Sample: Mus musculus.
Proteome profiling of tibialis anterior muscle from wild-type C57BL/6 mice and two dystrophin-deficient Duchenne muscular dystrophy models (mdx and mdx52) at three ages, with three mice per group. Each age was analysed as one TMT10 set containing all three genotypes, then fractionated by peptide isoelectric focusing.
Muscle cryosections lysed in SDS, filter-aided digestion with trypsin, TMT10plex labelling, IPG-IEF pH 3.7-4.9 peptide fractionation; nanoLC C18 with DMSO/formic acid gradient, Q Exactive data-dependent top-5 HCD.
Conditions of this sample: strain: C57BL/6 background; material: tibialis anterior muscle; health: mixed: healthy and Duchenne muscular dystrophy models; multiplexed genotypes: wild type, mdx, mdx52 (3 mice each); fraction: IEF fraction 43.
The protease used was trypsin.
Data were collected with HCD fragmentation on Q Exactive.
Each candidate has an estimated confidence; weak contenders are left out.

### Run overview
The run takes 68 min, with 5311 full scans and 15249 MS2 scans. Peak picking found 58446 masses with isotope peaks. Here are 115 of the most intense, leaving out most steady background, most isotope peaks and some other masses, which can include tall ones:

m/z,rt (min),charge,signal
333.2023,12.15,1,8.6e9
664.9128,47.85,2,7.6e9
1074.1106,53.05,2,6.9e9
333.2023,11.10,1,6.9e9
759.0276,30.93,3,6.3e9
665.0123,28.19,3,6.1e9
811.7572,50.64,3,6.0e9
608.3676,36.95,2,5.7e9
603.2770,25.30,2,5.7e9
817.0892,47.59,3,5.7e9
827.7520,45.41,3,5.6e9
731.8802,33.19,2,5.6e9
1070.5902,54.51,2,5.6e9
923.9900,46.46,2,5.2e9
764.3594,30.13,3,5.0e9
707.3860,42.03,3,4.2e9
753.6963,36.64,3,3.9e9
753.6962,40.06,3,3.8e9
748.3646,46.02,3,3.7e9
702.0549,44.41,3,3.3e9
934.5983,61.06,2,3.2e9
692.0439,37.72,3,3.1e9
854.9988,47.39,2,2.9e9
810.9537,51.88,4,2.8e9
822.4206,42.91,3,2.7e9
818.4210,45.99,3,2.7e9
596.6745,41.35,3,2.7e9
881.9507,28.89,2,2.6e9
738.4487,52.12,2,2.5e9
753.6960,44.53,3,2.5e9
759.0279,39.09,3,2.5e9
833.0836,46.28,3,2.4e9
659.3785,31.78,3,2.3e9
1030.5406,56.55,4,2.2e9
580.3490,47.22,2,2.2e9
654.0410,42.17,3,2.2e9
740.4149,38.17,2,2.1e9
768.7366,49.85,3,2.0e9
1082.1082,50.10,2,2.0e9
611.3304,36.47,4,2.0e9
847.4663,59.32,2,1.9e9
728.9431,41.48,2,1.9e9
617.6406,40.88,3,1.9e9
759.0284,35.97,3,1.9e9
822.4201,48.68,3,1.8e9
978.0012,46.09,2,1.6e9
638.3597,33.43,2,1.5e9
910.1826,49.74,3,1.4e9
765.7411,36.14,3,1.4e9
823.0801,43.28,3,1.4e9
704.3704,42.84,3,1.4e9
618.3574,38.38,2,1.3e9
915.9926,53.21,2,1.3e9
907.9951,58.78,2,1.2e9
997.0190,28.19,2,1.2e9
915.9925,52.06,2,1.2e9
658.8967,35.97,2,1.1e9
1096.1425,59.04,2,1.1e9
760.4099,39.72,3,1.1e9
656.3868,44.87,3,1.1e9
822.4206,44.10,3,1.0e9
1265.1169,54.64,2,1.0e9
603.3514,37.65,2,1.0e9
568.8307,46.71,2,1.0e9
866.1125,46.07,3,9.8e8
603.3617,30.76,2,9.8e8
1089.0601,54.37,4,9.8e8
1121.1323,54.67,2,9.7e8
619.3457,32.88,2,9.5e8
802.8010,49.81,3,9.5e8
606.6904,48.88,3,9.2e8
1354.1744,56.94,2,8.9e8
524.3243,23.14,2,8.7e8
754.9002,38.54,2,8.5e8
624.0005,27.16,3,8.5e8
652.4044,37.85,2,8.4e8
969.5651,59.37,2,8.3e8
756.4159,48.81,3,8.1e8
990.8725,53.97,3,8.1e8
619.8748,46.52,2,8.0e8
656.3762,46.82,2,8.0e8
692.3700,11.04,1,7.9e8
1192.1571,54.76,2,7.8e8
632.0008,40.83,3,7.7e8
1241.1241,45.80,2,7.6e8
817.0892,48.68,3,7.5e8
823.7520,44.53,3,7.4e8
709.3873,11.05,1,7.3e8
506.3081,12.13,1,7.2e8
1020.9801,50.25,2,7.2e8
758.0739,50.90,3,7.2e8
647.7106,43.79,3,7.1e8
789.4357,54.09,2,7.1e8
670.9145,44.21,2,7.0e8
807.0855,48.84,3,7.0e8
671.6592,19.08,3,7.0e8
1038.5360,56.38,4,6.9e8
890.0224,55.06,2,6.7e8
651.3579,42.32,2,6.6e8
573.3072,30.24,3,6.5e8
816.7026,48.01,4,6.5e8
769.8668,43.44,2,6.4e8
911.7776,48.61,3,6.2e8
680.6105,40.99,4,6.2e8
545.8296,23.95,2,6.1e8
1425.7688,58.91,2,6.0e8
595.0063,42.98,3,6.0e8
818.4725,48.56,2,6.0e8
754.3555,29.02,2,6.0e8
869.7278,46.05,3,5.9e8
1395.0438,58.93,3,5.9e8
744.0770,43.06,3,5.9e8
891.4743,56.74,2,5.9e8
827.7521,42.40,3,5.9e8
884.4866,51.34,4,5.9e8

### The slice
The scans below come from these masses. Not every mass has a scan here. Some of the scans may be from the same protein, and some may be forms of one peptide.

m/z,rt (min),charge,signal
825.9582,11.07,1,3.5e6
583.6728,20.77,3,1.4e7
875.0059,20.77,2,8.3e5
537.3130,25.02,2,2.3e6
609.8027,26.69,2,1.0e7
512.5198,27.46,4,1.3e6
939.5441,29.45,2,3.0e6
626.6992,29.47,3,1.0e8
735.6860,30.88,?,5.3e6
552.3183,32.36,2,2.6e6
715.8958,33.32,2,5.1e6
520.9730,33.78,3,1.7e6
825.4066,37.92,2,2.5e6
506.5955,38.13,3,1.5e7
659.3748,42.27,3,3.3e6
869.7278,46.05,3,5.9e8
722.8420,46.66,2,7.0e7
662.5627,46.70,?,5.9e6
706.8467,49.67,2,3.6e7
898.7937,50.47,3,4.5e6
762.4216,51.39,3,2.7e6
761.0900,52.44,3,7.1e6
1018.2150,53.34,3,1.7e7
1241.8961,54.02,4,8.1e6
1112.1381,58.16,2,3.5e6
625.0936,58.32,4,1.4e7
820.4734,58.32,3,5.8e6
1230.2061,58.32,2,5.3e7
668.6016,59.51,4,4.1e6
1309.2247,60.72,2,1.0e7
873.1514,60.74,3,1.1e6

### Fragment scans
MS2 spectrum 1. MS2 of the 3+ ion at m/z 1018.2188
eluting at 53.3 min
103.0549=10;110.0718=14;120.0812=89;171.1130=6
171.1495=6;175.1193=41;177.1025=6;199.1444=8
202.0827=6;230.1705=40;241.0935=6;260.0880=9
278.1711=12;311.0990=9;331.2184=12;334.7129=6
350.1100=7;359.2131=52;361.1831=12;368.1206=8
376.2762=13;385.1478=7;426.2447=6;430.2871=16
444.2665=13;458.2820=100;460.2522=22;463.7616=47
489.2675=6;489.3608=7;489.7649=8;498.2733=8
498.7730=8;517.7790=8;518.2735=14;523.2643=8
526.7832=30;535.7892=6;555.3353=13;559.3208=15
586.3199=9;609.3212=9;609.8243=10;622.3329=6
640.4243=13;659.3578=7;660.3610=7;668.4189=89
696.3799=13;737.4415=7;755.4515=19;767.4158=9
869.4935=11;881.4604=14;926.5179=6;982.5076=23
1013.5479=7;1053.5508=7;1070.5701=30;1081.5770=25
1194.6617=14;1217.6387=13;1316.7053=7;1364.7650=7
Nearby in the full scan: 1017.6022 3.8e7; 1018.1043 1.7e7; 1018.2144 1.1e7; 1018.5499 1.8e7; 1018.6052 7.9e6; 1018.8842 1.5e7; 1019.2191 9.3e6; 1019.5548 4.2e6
Hits:
1. [TMT6plex]-EVPISNGSGFVVASDGLIVTNAHVVADR | 99%
What each peak is:
175.1193	y(1) +R
361.1831	y(3) +AD
460.2522	y(4) +V
559.3208	y(5) +V
696.3799	y(6) +H
767.4158	y(7) +A
881.4604	y(8) +N
982.5076	y(9) +T
1081.5770	y(10) +V
1194.6617	y(11) +I
1364.7650	y(13) +GL
359.2131	b(1) +[TMT6plex]-E
458.2820	b(2) +V
555.3353	b(3) +P
668.4189	b(4) +I
755.4515	b(5) +S
869.4935	b(6) +N
926.5179	b(7) +G
1013.5479	b(8) +S
1070.5701	b(9) +G
1217.6387	b(10) +F
1316.7053	b(11) +V
737.4415	b(5)-H2O
1053.5508	b(9)-NH3
331.2184	a(1)
430.2871	a(2)
640.4243	a(4)
171.1130	int(VA)
171.1495	int(VV-CO)
199.1444	int(VV)
202.0827	int(SN)
260.0880	int(SDG)
110.0718	imm(H)
120.0812	imm(F)
230.1705	whole tag

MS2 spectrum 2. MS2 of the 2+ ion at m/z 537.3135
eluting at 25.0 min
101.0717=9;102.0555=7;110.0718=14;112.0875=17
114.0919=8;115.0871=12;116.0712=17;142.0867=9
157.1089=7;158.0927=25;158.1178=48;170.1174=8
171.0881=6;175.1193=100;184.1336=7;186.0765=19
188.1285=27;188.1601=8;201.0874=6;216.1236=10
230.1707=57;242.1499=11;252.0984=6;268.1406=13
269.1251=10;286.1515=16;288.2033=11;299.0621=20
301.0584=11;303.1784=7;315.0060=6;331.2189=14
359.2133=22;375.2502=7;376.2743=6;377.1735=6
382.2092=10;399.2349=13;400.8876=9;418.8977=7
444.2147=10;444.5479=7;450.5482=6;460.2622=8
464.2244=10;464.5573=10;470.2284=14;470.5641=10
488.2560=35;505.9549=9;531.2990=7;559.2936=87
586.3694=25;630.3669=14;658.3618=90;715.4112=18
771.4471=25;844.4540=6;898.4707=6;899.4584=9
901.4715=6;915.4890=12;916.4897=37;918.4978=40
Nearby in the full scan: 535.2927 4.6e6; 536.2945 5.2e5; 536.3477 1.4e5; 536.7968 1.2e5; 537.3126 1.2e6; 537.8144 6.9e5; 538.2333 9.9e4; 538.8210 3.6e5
Hits:
1. [TMT6plex]-EEAVLQR | 98%
What each peak is:
175.1193	y(1) +R
303.1784	y(2) +Q
586.3694	y(5) +AVL
715.4112	y(6) +E
359.2133	b(1) +[TMT6plex]-E
488.2560	b(2) +E
559.2936	b(3) +A
658.3618	b(4) +V
771.4471	b(5) +L
157.1089	y(1)-H2O
158.0927	y(1)-NH3
286.1515	y(2)-NH3
399.2349	y(3)-NH3
331.2189	a(1)
460.2622	a(2)
531.2990	a(3)
630.3669	a(4)
201.0874	int(EA)
242.1499	int(LQ)
101.0717	imm(Q)
102.0555	imm(E)
112.0875	imm(R-NH3)
230.1707	whole tag

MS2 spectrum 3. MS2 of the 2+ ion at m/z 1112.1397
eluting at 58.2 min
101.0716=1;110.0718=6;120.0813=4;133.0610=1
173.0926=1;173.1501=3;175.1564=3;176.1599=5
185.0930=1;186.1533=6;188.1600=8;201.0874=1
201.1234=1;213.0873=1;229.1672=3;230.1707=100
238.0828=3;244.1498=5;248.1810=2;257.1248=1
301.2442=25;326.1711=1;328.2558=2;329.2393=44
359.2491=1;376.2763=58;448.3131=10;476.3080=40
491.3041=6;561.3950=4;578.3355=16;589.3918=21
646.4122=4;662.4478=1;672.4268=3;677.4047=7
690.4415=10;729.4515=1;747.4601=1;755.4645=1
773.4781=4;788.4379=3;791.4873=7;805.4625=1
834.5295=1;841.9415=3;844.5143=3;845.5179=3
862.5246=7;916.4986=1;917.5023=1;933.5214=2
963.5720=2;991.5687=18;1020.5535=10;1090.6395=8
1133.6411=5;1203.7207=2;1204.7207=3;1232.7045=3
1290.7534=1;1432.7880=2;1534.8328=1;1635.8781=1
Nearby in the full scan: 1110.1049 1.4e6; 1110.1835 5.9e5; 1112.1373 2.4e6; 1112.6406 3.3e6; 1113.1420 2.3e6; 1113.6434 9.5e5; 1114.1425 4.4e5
Hits:
1. [TMT6plex]-VFLTTAEVISQQVSDK[TMT6plex] | 99%
What each peak is:
376.2763	y(1) +K[TMT6plex]
491.3041	y(2) +D
578.3355	y(3) +S
677.4047	y(4) +V
805.4625	y(5) +Q
933.5214	y(6) +Q
1020.5535	y(7) +S
1133.6411	y(8) +I
1232.7045	y(9) +V
1432.7880	y(11) +AE
329.2393	b(1) +[TMT6plex]-V
476.3080	b(2) +F
589.3918	b(3) +L
690.4415	b(4) +T
791.4873	b(5) +T
862.5246	b(6) +A
991.5687	b(7) +E
1090.6395	b(8) +V
1203.7207	b(9) +I
1290.7534	b(10) +S
359.2491	y(1)-NH3
788.4379	y(5)-NH3
916.4986	y(6)-NH3
672.4268	b(4)-H2O
773.4781	b(5)-H2O
844.5143	b(6)-H2O
301.2442	a(1)
448.3131	a(2)
561.3950	a(3)
662.4478	a(4)
834.5295	a(6)
963.5720	a(7)
173.0926	int(TA)
201.0874	int(AE)
201.1234	int(IS)
257.1248	int(QQ)
101.0716	imm(Q)
120.0813	imm(F)
230.1707	whole tag
845.5179	b(6)-H2O isotope
917.5023	y(6)-NH3 isotope
1204.7207	b(9) isotope

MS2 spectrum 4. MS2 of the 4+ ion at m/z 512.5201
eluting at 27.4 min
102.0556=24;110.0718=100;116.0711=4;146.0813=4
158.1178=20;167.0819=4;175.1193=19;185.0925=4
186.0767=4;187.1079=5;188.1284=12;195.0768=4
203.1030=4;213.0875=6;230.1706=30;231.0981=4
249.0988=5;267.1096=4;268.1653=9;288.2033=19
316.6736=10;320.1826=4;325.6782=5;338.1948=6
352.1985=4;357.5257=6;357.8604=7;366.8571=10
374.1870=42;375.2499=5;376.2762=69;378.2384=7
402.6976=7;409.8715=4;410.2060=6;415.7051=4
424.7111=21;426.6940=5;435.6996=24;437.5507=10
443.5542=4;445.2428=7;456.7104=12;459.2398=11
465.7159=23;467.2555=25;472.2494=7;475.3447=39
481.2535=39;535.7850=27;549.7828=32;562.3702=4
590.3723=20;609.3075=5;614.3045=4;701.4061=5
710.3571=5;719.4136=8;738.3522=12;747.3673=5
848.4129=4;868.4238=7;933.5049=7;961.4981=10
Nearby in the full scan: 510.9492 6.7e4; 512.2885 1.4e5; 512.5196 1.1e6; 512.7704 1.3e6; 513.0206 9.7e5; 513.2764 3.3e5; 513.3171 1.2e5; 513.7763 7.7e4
Hits:
1. [TMT6plex]-MRDDTLHETEDVK[TMT6plex] | 99%
What each peak is:
376.2762	y(1) +K[TMT6plex]
475.3447	y(2) +V
590.3723	y(3) +D
719.4136	y(4) +E
316.6736	b(3)++ +[TMT6plex]-MRD
747.3673	b(4) +D
374.1870	b(4)++
848.4129	b(5) +T
424.7111	b(5)++
961.4981	b(6) +L
481.2535	b(6)++
549.7828	b(7)++ +H
366.8571	b(7)+++
614.3045	b(8)++ +E
409.8715	b(8)+++
443.5542	b(9)+++ +T
701.4061	y(4)-H2O
415.7051	b(5)-H2O++
472.2494	b(6)-H2O++
933.5049	a(6)
203.1030	int(ET-CO)
213.0875	int(ET-H2O)
231.0981	int(ET)
249.0988	int(HE-H2O)
267.1096	int(HE)
352.1985	int(TLH)
102.0556	imm(E)
110.0718	imm(H)
230.1706	whole tag
410.2060	b(8)+++ isotope

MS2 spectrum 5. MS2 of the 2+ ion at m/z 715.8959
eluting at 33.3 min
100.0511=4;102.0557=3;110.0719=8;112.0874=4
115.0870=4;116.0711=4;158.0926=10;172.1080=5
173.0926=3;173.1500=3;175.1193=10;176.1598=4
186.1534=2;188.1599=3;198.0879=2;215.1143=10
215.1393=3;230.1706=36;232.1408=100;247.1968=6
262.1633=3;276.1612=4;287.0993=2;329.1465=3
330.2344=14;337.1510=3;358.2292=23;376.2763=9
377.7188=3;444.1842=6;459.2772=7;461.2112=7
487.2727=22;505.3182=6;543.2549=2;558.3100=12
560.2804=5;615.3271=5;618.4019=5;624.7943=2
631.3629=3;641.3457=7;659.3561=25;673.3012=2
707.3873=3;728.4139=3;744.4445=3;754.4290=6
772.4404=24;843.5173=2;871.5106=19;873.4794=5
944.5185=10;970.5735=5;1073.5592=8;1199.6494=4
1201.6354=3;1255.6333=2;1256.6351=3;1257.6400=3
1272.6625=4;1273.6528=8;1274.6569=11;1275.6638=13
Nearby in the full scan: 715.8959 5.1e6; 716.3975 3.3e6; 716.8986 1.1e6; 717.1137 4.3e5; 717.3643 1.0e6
Hits:
1. [TMT6plex]-QEATLVVGGDGR | 99%
What each peak is:
175.1193	y(1) +R
232.1408	y(2) +G
461.2112	y(5) +GGD
560.2804	y(6) +V
873.4794	y(9) +TLV
944.5185	y(10) +A
1073.5592	y(11) +E
358.2292	b(1) +[TMT6plex]-Q
487.2727	b(2) +E
558.3100	b(3) +A
659.3561	b(4) +T
772.4404	b(5) +L
871.5106	b(6) +V
970.5735	b(7) +V
1199.6494	b(10) +GGD
158.0926	y(1)-NH3
215.1143	y(2)-NH3
444.1842	y(5)-NH3
543.2549	y(6)-NH3
377.7188	y(8)-H2O++
641.3457	b(4)-H2O
754.4290	b(5)-H2O
330.2344	a(1)
459.2772	a(2)
631.3629	a(4)
744.4445	a(5)
843.5173	a(6)
707.3873	precursor-NH3++
173.0926	int(AT)
215.1393	int(TL)
287.0993	int(GGDG)
329.1465	int(VGGD)
102.0557	imm(E)
112.0874	imm(R-NH3)
230.1706	whole tag

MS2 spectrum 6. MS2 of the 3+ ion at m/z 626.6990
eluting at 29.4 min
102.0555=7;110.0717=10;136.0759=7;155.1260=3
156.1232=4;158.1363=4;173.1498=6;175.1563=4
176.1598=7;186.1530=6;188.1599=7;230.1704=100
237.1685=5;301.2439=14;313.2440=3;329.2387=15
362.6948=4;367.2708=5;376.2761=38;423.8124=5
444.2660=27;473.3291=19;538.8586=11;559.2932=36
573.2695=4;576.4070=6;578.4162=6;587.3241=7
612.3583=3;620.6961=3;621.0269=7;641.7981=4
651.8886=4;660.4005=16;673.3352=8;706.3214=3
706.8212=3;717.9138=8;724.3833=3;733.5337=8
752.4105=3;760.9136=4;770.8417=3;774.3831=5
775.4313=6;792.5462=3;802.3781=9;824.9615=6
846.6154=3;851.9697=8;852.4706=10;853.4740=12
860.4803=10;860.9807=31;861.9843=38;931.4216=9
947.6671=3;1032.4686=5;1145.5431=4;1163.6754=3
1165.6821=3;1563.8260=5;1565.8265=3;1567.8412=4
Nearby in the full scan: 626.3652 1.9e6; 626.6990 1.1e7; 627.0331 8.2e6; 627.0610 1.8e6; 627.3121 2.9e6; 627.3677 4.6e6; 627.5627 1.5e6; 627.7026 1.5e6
Hits:
1. [TMT6plex]-VDDNEETIK[TMT6plex]K[TMT6plex] | 99%
What each peak is:
376.2761	y(1) +K[TMT6plex]
733.5337	y(2) +K[TMT6plex]
367.2708	y(2)++
846.6154	y(3) +I
423.8124	y(3)++
947.6671	y(4) +T
538.8586	y(5)++ +E
660.4005	y(7)++ +NE
717.9138	y(8)++ +D
775.4313	y(9)++ +D
329.2387	b(1) +[TMT6plex]-V
444.2660	b(2) +D
559.2932	b(3) +D
673.3352	b(4) +N
802.3781	b(5) +E
931.4216	b(6) +E
1032.4686	b(7) +T
1145.5431	b(8) +I
651.8886	y(7)-NH3++
301.2439	a(1)
774.3831	a(5)
620.6961	precursor-H2O+++
621.0269	precursor-NH3+++
102.0555	imm(E)
230.1704	whole tag

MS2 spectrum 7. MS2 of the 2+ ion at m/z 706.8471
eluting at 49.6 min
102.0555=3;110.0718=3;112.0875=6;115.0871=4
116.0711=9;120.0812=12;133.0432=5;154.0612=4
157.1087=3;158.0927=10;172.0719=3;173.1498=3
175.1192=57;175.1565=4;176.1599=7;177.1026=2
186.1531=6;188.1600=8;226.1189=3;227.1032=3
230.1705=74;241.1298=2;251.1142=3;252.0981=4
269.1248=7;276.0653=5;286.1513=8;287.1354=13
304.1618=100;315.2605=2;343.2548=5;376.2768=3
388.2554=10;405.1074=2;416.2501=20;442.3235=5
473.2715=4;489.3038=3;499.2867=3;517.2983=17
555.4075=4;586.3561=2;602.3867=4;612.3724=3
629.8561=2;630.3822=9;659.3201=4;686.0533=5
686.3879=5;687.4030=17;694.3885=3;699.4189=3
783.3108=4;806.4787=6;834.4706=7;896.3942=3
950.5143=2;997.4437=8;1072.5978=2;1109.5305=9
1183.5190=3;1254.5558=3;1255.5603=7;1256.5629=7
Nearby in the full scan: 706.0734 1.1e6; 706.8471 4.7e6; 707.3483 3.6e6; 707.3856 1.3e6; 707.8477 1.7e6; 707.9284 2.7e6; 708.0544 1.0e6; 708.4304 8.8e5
Hits:
1. [TMT6plex]-WTLGFC[Carbamidomethyl]DER | 99%
What each peak is:
175.1192	y(1) +R
304.1618	y(2) +E
783.3108	y(6)
896.3942	y(7) +L
997.4437	y(8) +T
416.2501	b(1) +[TMT6plex]-W
517.2983	b(2) +T
630.3822	b(3) +L
687.4030	b(4) +G
834.4706	b(5) +F
1109.5305	b(7) +C[Carbamidomethyl]D
157.1087	y(1)-H2O
158.0927	y(1)-NH3
286.1513	y(2)-H2O
287.1354	y(2)-NH3
499.2867	b(2)-H2O
612.3724	b(3)-H2O
388.2554	a(1)
489.3038	a(2)
602.3867	a(3)
806.4787	a(5)
276.0653	int(C[Carbamidomethyl]D)
405.1074	int(C[Carbamidomethyl]DE)
102.0555	imm(E)
112.0875	imm(R-NH3)
120.0812	imm(F)
133.0432	imm(C(cam))
230.1705	whole tag

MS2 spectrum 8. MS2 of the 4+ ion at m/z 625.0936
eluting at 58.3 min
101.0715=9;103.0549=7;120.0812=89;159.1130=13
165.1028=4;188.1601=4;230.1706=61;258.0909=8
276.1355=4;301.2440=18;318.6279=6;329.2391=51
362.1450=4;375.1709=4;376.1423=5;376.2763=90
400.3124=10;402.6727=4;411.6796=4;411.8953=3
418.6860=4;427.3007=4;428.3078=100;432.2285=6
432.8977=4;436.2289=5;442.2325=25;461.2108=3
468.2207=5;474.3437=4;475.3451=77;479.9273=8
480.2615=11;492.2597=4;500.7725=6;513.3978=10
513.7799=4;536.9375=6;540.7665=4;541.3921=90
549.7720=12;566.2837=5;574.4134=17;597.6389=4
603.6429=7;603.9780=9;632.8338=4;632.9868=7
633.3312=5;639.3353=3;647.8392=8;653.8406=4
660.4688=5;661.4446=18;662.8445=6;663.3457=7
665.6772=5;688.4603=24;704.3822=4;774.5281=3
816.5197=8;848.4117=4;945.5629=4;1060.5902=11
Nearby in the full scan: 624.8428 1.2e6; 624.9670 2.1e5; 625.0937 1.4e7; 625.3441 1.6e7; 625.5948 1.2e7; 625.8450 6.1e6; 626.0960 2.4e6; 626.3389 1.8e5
Hits: unassigned

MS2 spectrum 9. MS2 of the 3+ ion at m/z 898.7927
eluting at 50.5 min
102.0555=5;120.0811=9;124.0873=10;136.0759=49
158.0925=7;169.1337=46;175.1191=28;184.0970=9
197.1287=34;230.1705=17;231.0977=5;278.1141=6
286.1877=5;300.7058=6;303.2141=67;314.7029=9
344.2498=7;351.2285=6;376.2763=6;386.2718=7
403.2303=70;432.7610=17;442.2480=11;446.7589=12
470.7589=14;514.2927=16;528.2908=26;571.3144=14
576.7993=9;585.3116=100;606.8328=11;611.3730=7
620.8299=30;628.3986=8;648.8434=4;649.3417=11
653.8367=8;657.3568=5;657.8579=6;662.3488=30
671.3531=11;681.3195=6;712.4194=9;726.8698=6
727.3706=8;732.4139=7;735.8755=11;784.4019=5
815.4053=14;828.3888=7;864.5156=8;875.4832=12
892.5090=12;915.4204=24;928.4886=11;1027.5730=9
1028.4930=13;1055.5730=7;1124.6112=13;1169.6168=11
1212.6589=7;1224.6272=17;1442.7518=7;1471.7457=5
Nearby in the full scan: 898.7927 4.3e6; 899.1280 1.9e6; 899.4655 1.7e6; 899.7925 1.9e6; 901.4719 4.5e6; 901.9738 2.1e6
Hits:
1. [TMT6plex]-RLETYYNATEPVISFYDK[Succinyl]R | 65%
What each peak is:
175.1191	y(1) +R
403.2303	y(2) +K[Succinyl]
681.3195	y(4) +YD
828.3888	y(5) +F
915.4204	y(6) +S
1224.6272	y(9) +PVI
386.2718	b(1) +[TMT6plex]-R
628.3986	b(3) +LE
314.7029	b(3)++
892.5090	b(5) +TY
446.7589	b(5)++
1055.5730	b(6) +Y
528.2908	b(6)++
1169.6168	b(7) +N
585.3116	b(7)++
620.8299	b(8)++ +A
671.3531	b(9)++ +T
735.8755	b(10)++ +E
784.4019	b(11)++ +P
158.0925	y(1)-NH3
611.3730	b(3)-NH3
712.4194	b(4)-NH3
875.4832	b(5)-NH3
576.7993	b(7)-NH3++
662.3488	b(9)-H2O++
726.8698	b(10)-H2O++
864.5156	a(5)
1027.5730	a(6)
169.1337	int(PV-CO)
197.1287	int(PV)
231.0977	int(ET)
278.1141	int(YN)
102.0555	imm(E)
120.0811	imm(F)
136.0759	imm(Y)
230.1705	whole tag
727.3706	b(10)-H2O++ isotope

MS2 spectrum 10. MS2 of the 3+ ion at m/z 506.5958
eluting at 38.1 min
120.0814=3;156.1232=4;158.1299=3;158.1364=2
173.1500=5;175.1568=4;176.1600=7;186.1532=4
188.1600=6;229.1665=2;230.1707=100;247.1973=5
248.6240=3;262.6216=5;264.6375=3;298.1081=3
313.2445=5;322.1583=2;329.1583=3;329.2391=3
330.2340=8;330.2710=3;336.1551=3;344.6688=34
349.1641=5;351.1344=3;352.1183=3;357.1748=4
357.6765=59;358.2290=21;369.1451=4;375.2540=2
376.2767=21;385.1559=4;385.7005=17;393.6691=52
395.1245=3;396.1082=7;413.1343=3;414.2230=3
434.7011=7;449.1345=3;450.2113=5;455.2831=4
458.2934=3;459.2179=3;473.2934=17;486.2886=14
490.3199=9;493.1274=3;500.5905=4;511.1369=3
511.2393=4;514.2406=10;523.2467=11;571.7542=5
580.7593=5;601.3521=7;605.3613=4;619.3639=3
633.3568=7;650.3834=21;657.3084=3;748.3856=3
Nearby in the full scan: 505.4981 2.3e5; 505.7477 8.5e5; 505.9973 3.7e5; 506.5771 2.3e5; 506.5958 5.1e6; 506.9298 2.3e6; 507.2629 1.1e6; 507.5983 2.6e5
Hits: no reliable match

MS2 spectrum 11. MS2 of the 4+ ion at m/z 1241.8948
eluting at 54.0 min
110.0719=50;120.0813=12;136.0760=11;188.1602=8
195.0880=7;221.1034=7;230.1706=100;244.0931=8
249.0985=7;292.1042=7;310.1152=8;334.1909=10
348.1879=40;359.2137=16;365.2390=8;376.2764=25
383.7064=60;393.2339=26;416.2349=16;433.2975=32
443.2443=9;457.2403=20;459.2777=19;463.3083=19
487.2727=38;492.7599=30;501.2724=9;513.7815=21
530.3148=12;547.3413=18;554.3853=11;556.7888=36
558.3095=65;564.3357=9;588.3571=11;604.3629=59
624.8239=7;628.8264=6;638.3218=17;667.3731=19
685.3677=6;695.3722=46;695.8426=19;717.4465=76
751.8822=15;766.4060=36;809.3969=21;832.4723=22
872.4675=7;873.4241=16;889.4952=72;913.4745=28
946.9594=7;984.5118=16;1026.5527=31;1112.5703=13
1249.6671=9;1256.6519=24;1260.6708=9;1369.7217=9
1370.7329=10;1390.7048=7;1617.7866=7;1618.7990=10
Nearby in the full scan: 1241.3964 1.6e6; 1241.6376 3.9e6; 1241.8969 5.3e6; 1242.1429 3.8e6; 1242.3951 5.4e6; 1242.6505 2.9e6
Hits:
1. [TMT6plex]-EGAAHAFAQYNLDQFTPVK[TMT6plex]IEGYEDQVLITEHGDLGNGK[TMT6plex] with an M+2 precursor | 85%
2. [TMT6plex]-EGAAHAFAQYNLDQFTPVK[TMT6plex]IEGYEDQ[Deamidated]VLITEHGDLGNGK[TMT6plex] with an M+1 precursor | 15%
Either deamidation, or the instrument picked a heavier isotope.
What each peak is, assuming the first:
376.2764	y(1) +K[TMT6plex]
433.2975	y(2) +G
547.3413	y(3) +N
604.3629	y(4) +G
717.4465	y(5) +L
832.4723	y(6) +D
889.4952	y(7) +G
1026.5527	y(8) +H
513.7815	y(8)++
1256.6519	y(10) +TE
628.8264	y(10)++
1369.7217	y(11) +I
685.3677	y(11)++
359.2137	b(1) +[TMT6plex]-E
416.2349	b(2) +G
487.2727	b(3) +A
558.3095	b(4) +A
695.3722	b(5) +H
348.1879	b(5)++
766.4060	b(6) +A
383.7064	b(6)++
913.4745	b(7) +F
457.2403	b(7)++
984.5118	b(8) +A
492.7599	b(8)++
1112.5703	b(9) +Q
556.7888	b(9)++
638.3218	b(10)++ +Y
751.8822	b(12)++ +NL
1617.7866	b(13) +D
809.3969	b(13)++
873.4241	b(14)++ +Q
946.9594	b(15)++ +F
530.3148	y(3)-NH3
872.4675	y(7)-NH3
1618.7990	b(25)-NH3++
459.2777	a(3)
667.3731	a(5)
195.0880	int(HG)
244.0931	int(DQ)
310.1152	int(HGD)
554.3853	int(PVK[TMT6plex])
110.0719	imm(H)
120.0813	imm(F)
136.0760	imm(Y)
230.1706	whole tag
1370.7329	y(11) isotope

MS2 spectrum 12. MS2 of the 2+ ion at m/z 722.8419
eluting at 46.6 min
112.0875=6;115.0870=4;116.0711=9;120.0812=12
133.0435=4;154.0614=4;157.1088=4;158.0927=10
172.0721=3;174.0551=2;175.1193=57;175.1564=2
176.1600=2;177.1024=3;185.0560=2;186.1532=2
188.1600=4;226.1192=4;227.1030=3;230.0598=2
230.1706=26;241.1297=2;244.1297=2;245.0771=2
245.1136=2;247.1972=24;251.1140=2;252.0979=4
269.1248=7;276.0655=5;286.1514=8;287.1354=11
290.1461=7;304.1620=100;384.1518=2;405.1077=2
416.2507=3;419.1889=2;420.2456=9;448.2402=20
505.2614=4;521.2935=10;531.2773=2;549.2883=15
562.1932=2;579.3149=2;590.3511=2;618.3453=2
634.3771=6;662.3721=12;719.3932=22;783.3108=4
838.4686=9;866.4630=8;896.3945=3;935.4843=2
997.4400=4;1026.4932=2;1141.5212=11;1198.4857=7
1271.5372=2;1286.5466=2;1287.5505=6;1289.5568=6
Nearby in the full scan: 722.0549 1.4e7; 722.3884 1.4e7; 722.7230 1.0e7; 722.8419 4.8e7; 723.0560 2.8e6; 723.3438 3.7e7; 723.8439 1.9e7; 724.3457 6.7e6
Against scan 7, this peptide measures about 31.99 Da heavier. Shared peaks include that scan's y(1), y(2), y(6), y(7) and y(8). Shifted by that mass: scan 7's b(1) to 448.2402, b(2) to 549.2883, b(3) to 662.3721, b(4) to 719.3932, b(5) to 866.4630.
Hits:
1. [TMT6plex]-W[Dioxidation]TLGFC[Carbamidomethyl]DER | 90%
What each peak is:
175.1193	y(1) +R
304.1620	y(2) +E
419.1889	y(3) +D
783.3108	y(6) +GFC[Carbamidomethyl]
896.3945	y(7) +L
997.4400	y(8) +T
448.2402	b(1) +[TMT6plex]-W[Dioxidation]
549.2883	b(2) +T
662.3721	b(3) +L
719.3932	b(4) +G
866.4630	b(5) +F
1026.4932	b(6) +C[Carbamidomethyl]
1141.5212	b(7) +D
157.1088	y(1)-H2O
158.0927	y(1)-NH3
286.1514	y(2)-H2O
287.1354	y(2)-NH3
562.1932	y(4)-NH3
531.2773	b(2)-H2O
420.2456	a(1)
521.2935	a(2)
634.3771	a(3)
838.4686	a(5)
245.0771	int(DE)
276.0655	int(C[Carbamidomethyl]D)
405.1077	int(C[Carbamidomethyl]DE)
112.0875	imm(R-NH3)
120.0812	imm(F)
133.0435	imm(C(cam))
230.1706	whole tag

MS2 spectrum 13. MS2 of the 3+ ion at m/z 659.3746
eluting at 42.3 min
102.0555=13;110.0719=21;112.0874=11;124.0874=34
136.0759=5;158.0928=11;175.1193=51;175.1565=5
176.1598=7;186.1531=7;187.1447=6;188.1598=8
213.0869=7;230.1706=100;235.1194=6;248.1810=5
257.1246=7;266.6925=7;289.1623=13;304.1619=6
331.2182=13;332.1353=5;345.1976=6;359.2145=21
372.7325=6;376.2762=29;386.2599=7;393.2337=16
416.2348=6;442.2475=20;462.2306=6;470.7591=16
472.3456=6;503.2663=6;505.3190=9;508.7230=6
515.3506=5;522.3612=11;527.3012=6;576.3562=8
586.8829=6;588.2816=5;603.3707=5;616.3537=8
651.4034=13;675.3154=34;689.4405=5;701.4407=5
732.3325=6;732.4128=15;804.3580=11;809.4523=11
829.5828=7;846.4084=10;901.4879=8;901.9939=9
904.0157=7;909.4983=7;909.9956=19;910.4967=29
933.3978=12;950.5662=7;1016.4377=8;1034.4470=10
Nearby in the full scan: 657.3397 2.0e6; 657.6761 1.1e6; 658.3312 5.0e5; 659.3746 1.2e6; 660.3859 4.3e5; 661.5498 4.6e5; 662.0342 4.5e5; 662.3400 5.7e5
Hits:
1. [TMT6plex]-EGSGDEETLALLK[TMT6plex]R | 99%
What each peak is:
175.1193	y(1) +R
266.6925	y(2)++ +K[TMT6plex]
829.5828	y(5) +ALL
522.3612	y(7)++ +TL
586.8829	y(8)++ +E
651.4034	y(9)++ +E
809.4523	y(13)++
359.2145	b(1) +[TMT6plex]-E
416.2348	b(2) +G
503.2663	b(3) +S
675.3154	b(5) +GD
804.3580	b(6) +E
933.3978	b(7) +E
1034.4470	b(8) +T
158.0928	y(1)-NH3
515.3506	y(2)-NH3
1016.4377	b(8)-H2O
331.2182	a(1)
102.0555	imm(E)
112.0874	imm(R-NH3)
230.1706	whole tag

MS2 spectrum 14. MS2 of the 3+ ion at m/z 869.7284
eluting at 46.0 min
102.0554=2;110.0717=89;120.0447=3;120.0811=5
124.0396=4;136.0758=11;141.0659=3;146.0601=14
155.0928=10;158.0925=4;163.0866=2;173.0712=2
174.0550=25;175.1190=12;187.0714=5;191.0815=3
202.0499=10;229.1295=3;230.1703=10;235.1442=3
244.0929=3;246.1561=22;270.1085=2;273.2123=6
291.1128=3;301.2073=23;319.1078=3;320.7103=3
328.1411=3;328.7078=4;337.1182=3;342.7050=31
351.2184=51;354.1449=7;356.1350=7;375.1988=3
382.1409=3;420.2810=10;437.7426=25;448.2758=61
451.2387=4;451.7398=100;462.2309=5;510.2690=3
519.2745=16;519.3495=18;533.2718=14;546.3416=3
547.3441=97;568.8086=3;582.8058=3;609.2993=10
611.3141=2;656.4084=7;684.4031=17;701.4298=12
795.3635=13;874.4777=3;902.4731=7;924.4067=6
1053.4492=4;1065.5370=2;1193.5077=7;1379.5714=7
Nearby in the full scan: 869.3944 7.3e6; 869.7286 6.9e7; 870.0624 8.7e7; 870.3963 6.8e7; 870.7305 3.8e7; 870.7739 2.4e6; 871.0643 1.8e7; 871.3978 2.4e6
Hits: unknown

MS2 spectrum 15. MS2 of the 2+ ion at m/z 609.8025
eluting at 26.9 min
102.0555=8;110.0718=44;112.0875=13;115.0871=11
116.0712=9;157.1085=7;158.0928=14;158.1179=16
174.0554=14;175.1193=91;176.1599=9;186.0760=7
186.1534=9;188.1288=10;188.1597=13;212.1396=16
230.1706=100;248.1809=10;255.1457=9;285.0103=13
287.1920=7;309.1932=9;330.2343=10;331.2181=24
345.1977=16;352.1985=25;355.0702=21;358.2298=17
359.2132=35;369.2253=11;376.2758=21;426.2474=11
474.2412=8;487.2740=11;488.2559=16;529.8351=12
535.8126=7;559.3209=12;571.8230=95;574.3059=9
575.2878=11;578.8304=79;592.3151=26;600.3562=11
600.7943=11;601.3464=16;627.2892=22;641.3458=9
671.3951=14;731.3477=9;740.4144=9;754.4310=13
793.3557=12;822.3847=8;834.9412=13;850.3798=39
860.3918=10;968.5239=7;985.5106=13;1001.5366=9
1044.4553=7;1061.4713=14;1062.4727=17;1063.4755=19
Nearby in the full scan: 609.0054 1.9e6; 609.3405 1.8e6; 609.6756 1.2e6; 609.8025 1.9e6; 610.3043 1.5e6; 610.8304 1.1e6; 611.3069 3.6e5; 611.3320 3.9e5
Hits:
1. [TMT6plex]-EESW[Dioxidation]GPPR | 90%
What each peak is:
175.1193	y(1) +R
369.2253	y(3) +PP
426.2474	y(4) +G
731.3477	y(6) +SW[Dioxidation]
860.3918	y(7) +E
359.2132	b(1) +[TMT6plex]-E
488.2559	b(2) +E
575.2878	b(3) +S
793.3557	b(4) +W[Dioxidation]
850.3798	b(5) +G
157.1085	y(1)-H2O
158.0928	y(1)-NH3
255.1457	y(2)-NH3
352.1985	y(3)-NH3
627.2892	y(5)-NH3
331.2181	a(1)
822.3847	a(5)
600.7943	precursor-H2O++
102.0555	imm(E)
112.0875	imm(R-NH3)
230.1706	whole tag

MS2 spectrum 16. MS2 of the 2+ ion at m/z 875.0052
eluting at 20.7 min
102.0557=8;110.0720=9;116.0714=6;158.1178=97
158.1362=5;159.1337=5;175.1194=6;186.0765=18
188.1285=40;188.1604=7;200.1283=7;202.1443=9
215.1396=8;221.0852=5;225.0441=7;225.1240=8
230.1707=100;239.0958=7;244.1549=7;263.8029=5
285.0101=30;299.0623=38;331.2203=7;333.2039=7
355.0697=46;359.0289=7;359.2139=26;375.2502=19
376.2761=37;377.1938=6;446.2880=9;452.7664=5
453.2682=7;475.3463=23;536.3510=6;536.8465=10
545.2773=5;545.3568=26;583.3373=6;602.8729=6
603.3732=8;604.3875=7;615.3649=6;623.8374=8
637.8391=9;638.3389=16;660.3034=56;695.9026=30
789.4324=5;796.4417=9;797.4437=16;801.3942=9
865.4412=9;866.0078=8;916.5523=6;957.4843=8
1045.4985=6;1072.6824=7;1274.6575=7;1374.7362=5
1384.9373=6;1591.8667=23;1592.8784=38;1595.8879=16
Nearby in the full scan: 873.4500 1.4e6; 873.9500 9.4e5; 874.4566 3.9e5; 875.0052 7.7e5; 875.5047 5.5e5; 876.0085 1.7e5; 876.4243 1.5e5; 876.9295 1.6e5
Hits:
1. [TMT6plex]-EGEDQK[TMT6plex]EVK[TMT6plex] | 98%
What each peak is:
376.2761	y(1) +K[TMT6plex]
475.3463	y(2) +V
604.3875	y(3) +E
545.3568	y(5)++ +QK[TMT6plex]
602.8729	y(6)++ +D
695.9026	y(8)++ +GE
359.2139	b(1) +[TMT6plex]-E
545.2773	b(3) +GE
660.3034	b(4) +D
1274.6575	b(7) +QK[TMT6plex]E
637.8391	b(7)++
1072.6824	y(5)-NH3
536.3510	y(5)-H2O++
536.8465	y(5)-NH3++
331.2203	a(1)
866.0078	precursor-H2O++
615.3649	int(QK[TMT6plex]E)
102.0557	imm(E)
230.1707	whole tag
603.3732	y(6)++ isotope

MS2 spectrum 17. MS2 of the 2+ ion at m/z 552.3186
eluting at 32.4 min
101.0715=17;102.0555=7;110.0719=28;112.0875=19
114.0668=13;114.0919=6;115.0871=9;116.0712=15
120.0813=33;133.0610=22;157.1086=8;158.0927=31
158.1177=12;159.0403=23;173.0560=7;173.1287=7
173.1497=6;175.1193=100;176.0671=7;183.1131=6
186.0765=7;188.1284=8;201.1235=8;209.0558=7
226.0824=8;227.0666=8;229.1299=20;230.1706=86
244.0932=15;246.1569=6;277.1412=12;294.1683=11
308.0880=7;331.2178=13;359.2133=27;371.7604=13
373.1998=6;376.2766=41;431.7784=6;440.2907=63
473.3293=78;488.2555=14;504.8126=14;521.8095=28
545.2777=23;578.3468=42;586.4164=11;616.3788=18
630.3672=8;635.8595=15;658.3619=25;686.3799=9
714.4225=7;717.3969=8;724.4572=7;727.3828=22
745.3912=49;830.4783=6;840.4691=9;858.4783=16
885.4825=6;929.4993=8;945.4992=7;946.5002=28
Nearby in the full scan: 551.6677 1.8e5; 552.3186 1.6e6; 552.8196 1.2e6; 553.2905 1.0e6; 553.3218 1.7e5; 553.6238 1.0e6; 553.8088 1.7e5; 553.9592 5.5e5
Hits:
1. [TMT6plex]-EEGLSLAR | 99%
What each peak is:
175.1193	y(1) +R
246.1569	y(2) +A
616.3788	y(6)
359.2133	b(1) +[TMT6plex]-E
488.2555	b(2) +E
545.2777	b(3) +G
658.3619	b(4) +L
745.3912	b(5) +S
858.4783	b(6) +L
157.1086	y(1)-H2O
158.0927	y(1)-NH3
229.1299	y(2)-NH3
727.3828	b(5)-H2O
840.4691	b(6)-H2O
331.2178	a(1)
630.3672	a(4)
717.3969	a(5)
830.4783	a(6)
102.0555	imm(E)
112.0875	imm(R-NH3)
230.1706	whole tag

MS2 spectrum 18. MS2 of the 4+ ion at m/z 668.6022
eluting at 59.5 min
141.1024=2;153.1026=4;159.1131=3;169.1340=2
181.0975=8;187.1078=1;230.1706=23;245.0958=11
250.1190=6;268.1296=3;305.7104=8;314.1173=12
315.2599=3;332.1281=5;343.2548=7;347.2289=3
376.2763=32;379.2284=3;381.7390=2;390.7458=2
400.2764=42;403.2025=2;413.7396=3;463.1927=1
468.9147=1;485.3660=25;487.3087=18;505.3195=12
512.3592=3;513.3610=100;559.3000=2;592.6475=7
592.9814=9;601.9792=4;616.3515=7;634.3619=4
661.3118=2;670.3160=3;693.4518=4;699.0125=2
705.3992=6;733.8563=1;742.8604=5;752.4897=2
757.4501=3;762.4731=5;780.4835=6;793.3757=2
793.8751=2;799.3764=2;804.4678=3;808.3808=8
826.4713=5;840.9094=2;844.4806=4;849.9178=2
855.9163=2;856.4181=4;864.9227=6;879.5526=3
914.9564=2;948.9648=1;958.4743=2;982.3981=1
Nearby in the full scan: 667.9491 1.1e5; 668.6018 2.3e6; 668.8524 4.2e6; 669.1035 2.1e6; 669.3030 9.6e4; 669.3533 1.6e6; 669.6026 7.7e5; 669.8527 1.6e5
Hits:
1. [TMT6plex]-LGIPM[Oxidation]SVLMGANIASEVAEEK[TMT6plex] and a calcium ion in place of two protons (+37.947 Da), position not fixed by the fragments | 85%
What each peak is:
376.2763	y(1) +K[TMT6plex]
505.3195	y(2) +E
634.3619	y(3) +E
705.3992	y(4) +A
804.4678	y(5) +V
742.8604	y(12)++
808.3808	y(13)++ +M
864.9227	y(14)++ +L
343.2548	b(1) +[TMT6plex]-L
400.2764	b(2) +G
513.3610	b(3) +I
757.4501	b(5) +PM[Oxidation]
844.4806	b(6) +S
487.3087	y(2)-H2O
616.3515	y(3)-H2O
670.3160	y(10)-NH3++
733.8563	y(12)-H2O++
799.3764	y(13)-H2O++
855.9163	y(14)-H2O++
948.9648	y(16)-H2O++
693.4518	b(5)-CH4SO
780.4835	b(6)-CH4SO
826.4713	b(6)-H2O
879.5526	b(7)-CH4SO
315.2599	a(1)
485.3660	a(3)
159.1131	int(SV-CO)
187.1078	int(SV)
245.0958	int(PM[Oxidation])
314.1173	int(PM[Oxidation]S-H2O)
332.1281	int(PM[Oxidation]S)
230.1706	whole tag
856.4181	y(14)-H2O++ isotope

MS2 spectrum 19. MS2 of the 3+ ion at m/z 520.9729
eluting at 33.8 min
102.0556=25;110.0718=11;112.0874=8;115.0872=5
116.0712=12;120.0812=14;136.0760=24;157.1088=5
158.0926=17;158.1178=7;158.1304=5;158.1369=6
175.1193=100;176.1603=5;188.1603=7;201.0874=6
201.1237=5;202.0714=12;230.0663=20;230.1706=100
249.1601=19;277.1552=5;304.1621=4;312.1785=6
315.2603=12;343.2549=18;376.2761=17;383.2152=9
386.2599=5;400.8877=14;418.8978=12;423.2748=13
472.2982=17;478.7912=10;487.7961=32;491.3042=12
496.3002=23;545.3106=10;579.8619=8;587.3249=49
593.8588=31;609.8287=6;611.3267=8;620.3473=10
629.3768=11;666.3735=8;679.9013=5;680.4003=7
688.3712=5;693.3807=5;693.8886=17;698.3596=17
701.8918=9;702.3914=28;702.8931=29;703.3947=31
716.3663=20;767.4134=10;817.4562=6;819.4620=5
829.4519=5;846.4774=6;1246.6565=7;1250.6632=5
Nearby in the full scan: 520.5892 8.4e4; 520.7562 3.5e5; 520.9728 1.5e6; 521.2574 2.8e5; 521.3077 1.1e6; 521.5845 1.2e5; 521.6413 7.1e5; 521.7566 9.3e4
Hits:
1. [TMT6plex]-IEDELK[TMT6plex]AER | 99%
What each peak is:
175.1193	y(1) +R
304.1621	y(2) +E
423.2748	y(5)++ +LK[TMT6plex]A
487.7961	y(6)++ +E
545.3106	y(7)++ +D
609.8287	y(8)++ +E
343.2549	b(1) +[TMT6plex]-I
472.2982	b(2) +E
587.3249	b(3) +D
716.3663	b(4) +E
829.4519	b(5) +L
593.8588	b(6)++ +K[TMT6plex]
629.3768	b(7)++ +A
157.1088	y(1)-H2O
158.0926	y(1)-NH3
478.7912	y(6)-H2O++
698.3596	b(4)-H2O
315.2603	a(1)
688.3712	a(4)
102.0556	imm(E)
112.0874	imm(R-NH3)
230.1706	whole tag

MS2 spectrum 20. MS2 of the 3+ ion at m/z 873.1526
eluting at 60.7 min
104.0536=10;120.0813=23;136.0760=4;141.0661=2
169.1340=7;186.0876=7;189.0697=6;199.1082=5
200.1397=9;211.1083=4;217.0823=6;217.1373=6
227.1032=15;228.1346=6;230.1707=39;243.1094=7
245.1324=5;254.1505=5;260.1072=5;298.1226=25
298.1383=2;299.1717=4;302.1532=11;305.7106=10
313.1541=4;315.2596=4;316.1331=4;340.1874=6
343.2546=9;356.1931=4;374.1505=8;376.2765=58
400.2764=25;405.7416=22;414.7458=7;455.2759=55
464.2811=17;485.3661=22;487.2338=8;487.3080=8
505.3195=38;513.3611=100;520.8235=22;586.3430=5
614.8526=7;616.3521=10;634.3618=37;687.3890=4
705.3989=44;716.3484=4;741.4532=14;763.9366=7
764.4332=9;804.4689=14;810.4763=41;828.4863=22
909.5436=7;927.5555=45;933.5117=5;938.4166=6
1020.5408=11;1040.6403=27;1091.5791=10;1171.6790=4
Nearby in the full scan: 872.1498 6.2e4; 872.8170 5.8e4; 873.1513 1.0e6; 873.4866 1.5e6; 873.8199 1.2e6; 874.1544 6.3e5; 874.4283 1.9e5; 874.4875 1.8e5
Relative to scan 18, this peptide measures about 53.94 Da lighter. Recurring here: that scan's b(1), b(2), b(3), y(1), y(2), y(3), y(4) and y(5).
Hits:
1. [TMT6plex]-LGIPMSVLMGANIASEVAEEK[TMT6plex] | 99%
What each peak is:
376.2765	y(1) +K[TMT6plex]
505.3195	y(2) +E
634.3618	y(3) +E
705.3989	y(4) +A
804.4689	y(5) +V
933.5117	y(6) +E
1020.5408	y(7) +S
1091.5791	y(8) +A
343.2546	b(1) +[TMT6plex]-L
400.2764	b(2) +G
513.3611	b(3) +I
741.4532	b(5) +PM
828.4863	b(6) +S
927.5555	b(7) +V
1040.6403	b(8) +L
1171.6790	b(9) +M
487.3080	y(2)-H2O
616.3521	y(3)-H2O
687.3890	y(4)-H2O
810.4763	b(6)-H2O
909.5436	b(7)-H2O
315.2596	a(1)
485.3661	a(3)
186.0876	int(AN)
189.0697	int(MG)
200.1397	int(NI-CO)
217.0823	int(SE)
217.1373	int(LM-CO)
228.1346	int(NI)
243.1094	int(GAN)
245.1324	int(LM)
260.1072	int(MGA)
298.1226	int(PMS-H2O)
299.1717	int(ANI)
302.1532	int(LMG)
316.1331	int(PMS)
356.1931	int(GANI)
374.1505	int(MGAN)
104.0536	imm(M)
230.1707	whole tag

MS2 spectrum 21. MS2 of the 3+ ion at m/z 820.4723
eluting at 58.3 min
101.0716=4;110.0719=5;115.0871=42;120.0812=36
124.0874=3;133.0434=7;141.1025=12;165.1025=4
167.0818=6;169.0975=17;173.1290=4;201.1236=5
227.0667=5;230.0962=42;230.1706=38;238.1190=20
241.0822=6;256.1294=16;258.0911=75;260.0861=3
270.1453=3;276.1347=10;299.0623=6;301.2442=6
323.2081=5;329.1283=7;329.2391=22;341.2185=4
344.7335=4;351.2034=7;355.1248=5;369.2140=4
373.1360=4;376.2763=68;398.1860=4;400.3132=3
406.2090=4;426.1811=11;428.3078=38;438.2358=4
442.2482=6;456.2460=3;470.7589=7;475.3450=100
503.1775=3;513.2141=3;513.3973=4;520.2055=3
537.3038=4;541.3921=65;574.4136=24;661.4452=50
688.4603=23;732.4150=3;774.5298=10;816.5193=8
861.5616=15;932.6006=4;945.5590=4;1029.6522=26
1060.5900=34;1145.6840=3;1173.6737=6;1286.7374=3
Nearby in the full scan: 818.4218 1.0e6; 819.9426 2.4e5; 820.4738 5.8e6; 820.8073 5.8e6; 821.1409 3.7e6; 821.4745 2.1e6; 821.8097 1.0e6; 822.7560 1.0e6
Hits:
1. [TMT6plex]-VVIFQEDIPC[Carbamidomethyl]PASLSVVK[TMT6plex] | 99%
What each peak is:
376.2763	y(1) +K[TMT6plex]
475.3450	y(2) +V
574.4136	y(3) +V
661.4452	y(4) +S
774.5298	y(5) +L
861.5616	y(6) +S
932.6006	y(7) +A
1029.6522	y(8) +P
1286.7374	y(10) +PC[Carbamidomethyl]
329.2391	b(1) +[TMT6plex]-V
428.3078	b(2) +V
541.3921	b(3) +I
688.4603	b(4) +F
816.5193	b(5) +Q
945.5590	b(6) +E
1060.5900	b(7) +D
1173.6737	b(8) +I
301.2442	a(1)
400.3132	a(2)
513.3973	a(3)
1145.6840	a(8)
141.1025	int(PA-CO)
169.0975	int(PA)
173.1290	int(SL-CO)
201.1236	int(SL)
230.0962	int(PC[Carbamidomethyl]-CO)
238.1190	int(PAS-H2O)
256.1294	int(PAS)
258.0911	int(PC[Carbamidomethyl])
276.1347	int(FQ)
329.1283	int(C[Carbamidomethyl]PA)
355.1248	int(QED-H2O)
369.2140	int(PASL)
373.1360	int(QED)
426.1811	int(PC[Carbamidomethyl]PA)
456.2460	int(PASLS)
513.2141	int(PC[Carbamidomethyl]PAS)
520.2055	int(FQED)
101.0716	imm(Q)
120.0812	imm(F)
133.0434	imm(C(cam))
230.1706	whole tag

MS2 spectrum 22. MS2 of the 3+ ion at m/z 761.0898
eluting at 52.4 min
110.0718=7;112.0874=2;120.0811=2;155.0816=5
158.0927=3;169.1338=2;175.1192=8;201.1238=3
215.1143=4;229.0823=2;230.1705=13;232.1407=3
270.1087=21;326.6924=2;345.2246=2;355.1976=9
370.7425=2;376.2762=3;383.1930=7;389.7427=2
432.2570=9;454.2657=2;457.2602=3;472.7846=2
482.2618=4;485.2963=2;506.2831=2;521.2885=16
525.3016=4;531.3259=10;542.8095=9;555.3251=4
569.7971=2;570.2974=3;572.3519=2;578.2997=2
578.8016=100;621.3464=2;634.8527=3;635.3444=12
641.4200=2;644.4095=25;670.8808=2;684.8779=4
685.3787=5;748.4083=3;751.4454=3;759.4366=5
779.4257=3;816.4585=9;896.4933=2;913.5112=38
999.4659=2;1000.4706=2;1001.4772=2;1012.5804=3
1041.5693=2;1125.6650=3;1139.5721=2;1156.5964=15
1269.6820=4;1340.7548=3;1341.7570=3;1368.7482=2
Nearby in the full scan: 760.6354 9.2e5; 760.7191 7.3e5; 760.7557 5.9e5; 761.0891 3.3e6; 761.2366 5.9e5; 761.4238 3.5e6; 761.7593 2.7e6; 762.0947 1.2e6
Hits:
1. [TMT6plex]-WRPVASDDIVPGDIVSIGR | 99%
What each peak is:
175.1192	y(1) +R
232.1407	y(2) +G
345.2246	y(3) +I
432.2570	y(4) +S
531.3259	y(5) +V
644.4095	y(6) +I
759.4366	y(7) +D
816.4585	y(8) +G
913.5112	y(9) +P
457.2602	y(9)++
1012.5804	y(10) +V
1125.6650	y(11) +I
572.3519	b(2) +[TMT6plex]-WR
1041.5693	b(7)
521.2885	b(7)++
1156.5964	b(8) +D
578.8016	b(8)++
1269.6820	b(9) +I
635.3444	b(9)++
1368.7482	b(10) +V
684.8779	b(10)++
158.0927	y(1)-NH3
215.1143	y(2)-NH3
896.4933	y(9)-NH3
555.3251	b(2)-NH3
326.6924	b(3)-NH3++
751.4454	b(4)-NH3
1139.5721	b(8)-NH3
569.7971	b(8)-H2O++
1340.7548	a(10)
155.0816	int(PG)
201.1238	int(SI)
270.1087	int(PGD)
355.1976	int(PVAS)
383.1930	int(PGDI)
482.2618	int(PGDIV)
112.0874	imm(R-NH3)
230.1705	whole tag
570.2974	b(8)-H2O++ isotope
685.3787	b(10)++ isotope
1341.7570	a(10) isotope

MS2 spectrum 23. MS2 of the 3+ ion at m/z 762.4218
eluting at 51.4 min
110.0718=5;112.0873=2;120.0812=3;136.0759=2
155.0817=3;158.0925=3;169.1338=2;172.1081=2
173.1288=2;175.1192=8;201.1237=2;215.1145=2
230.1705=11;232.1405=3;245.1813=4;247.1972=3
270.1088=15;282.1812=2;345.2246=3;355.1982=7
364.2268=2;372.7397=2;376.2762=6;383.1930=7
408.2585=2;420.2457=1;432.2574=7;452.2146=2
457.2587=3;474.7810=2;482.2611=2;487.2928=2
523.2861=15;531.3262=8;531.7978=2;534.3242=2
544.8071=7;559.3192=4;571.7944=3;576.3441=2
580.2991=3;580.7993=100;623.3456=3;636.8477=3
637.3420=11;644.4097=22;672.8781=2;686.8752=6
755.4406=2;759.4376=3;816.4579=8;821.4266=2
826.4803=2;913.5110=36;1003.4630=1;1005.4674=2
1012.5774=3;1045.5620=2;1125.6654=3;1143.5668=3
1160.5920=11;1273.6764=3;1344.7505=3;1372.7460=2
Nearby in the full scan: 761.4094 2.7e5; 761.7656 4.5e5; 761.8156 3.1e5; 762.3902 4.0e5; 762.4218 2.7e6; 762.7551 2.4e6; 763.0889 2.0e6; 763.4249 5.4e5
Relative to scan 22, this peptide measures about 4.00 Da heavier. Shared peaks include scan 22's y(5), y(6), y(7), y(8), y(9), y(9)++, y(10) and y(11). Shifted by that mass, divided by the ion's charge: scan 22's b(2) to 576.3441, b(7) to 1045.5620, b(7)++ to 523.2861, b(8) to 1160.5920, b(8)++ to 580.7993.
Hits:
1. [TMT6plex]-W[Trp->Kynurenin]RPVASDDIVPGDIVSIGR | 90%
What each peak is:
175.1192	y(1) +R
232.1405	y(2) +G
345.2246	y(3) +I
432.2574	y(4) +S
531.3262	y(5) +V
644.4097	y(6) +I
759.4376	y(7) +D
816.4579	y(8) +G
913.5110	y(9) +P
457.2587	y(9)++
1012.5774	y(10) +V
1125.6654	y(11) +I
420.2457	b(1) +[TMT6plex]-W[Trp->Kynurenin]
576.3441	b(2) +R
1045.5620	b(7)
523.2861	b(7)++
1160.5920	b(8) +D
580.7993	b(8)++
1273.6764	b(9) +I
637.3420	b(9)++
1372.7460	b(10) +V
686.8752	b(10)++
821.4266	b(13)++ +PGD
158.0925	y(1)-NH3
215.1145	y(2)-NH3
559.3192	b(2)-NH3
755.4406	b(4)-NH3
826.4803	b(5)-NH3
1143.5668	b(8)-NH3
571.7944	b(8)-H2O++
1344.7505	a(10)
155.0817	int(PG)
173.1288	int(SI-CO)
201.1237	int(SI)
270.1088	int(PGD)
355.1982	int(PVAS)
383.1930	int(PGDI)
482.2611	int(PGDIV)
112.0873	imm(R-NH3)
230.1705	whole tag

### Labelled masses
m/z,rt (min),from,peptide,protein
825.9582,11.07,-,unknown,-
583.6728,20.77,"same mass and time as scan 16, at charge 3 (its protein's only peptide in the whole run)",[TMT6plex]-EGEDQK[TMT6plex]EVK[TMT6plex],Dctn4 (rests on one peptide)
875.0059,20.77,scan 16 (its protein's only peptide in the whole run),[TMT6plex]-EGEDQK[TMT6plex]EVK[TMT6plex],Dctn4 (rests on one peptide)
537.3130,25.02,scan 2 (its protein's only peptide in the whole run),[TMT6plex]-EEAVLQR,Fig4 (or a close relative) (rests on one peptide)
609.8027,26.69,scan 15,[TMT6plex]-EESW[Dioxidation]GPPR,Eif3a
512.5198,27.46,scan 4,[TMT6plex]-MRDDTLHETEDVK[TMT6plex],Uqcrb
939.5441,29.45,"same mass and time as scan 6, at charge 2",[TMT6plex]-VDDNEETIK[TMT6plex]K[TMT6plex],Ak1
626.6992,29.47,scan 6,[TMT6plex]-VDDNEETIK[TMT6plex]K[TMT6plex],Ak1
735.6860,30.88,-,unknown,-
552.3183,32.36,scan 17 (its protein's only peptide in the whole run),[TMT6plex]-EEGLSLAR,Rit1 (rests on one peptide)
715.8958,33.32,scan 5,[TMT6plex]-QEATLVVGGDGR,Pgm1
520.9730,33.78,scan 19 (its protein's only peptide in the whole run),[TMT6plex]-IEDELK[TMT6plex]AER,Lrrfip2 (rests on one peptide)
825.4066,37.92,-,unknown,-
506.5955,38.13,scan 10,unknown,-
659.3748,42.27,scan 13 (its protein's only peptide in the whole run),[TMT6plex]-EGSGDEETLALLK[TMT6plex]R,Hectd4 (rests on one peptide)
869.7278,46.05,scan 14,unknown,-
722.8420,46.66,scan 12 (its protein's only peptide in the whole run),[TMT6plex]-W[Dioxidation]TLGFC[Carbamidomethyl]DER,Pgls (rests on one peptide)
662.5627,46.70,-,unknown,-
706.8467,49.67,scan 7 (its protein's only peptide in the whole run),[TMT6plex]-WTLGFC[Carbamidomethyl]DER,Pgls (rests on one peptide)
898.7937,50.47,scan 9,[TMT6plex]-RLETYYNATEPVISFYDK[Succinyl]R (uncertain),"Ak1, if the peptide is right"
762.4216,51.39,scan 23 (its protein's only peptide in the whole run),[TMT6plex]-W[Trp->Kynurenin]RPVASDDIVPGDIVSIGR,Atp13a1 (rests on one peptide)
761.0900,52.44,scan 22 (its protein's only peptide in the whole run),[TMT6plex]-WRPVASDDIVPGDIVSIGR,Atp13a1 (rests on one peptide)
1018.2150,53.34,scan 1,[TMT6plex]-EVPISNGSGFVVASDGLIVTNAHVVADR,Htra2
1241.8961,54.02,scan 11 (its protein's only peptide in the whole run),[TMT6plex]-EGAAHAFAQYNLDQFTPVK[TMT6plex]IEGYEDQVLITEHGDLGNGK[TMT6plex] with an M+2 precursor,Capza2 (rests on one peptide)
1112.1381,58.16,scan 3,[TMT6plex]-VFLTTAEVISQQVSDK[TMT6plex],Me1
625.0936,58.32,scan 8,unknown,-
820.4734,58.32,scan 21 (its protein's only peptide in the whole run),[TMT6plex]-VVIFQEDIPC[Carbamidomethyl]PASLSVVK[TMT6plex],Cavin4 (rests on one peptide)
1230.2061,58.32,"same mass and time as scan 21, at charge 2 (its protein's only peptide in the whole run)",[TMT6plex]-VVIFQEDIPC[Carbamidomethyl]PASLSVVK[TMT6plex],Cavin4 (rests on one peptide)
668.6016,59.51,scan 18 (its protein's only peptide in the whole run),[TMT6plex]-LGIPM[Oxidation]SVLMGANIASEVAEEK[TMT6plex] with a calcium ion in place of two protons (+37.947 Da); the site is not settled,Gpd1 (rests on one peptide)
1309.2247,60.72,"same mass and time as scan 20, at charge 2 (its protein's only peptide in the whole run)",[TMT6plex]-LGIPMSVLMGANIASEVAEEK[TMT6plex],Gpd1 (rests on one peptide)
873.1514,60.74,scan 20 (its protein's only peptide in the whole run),[TMT6plex]-LGIPMSVLMGANIASEVAEEK[TMT6plex],Gpd1 (rests on one peptide)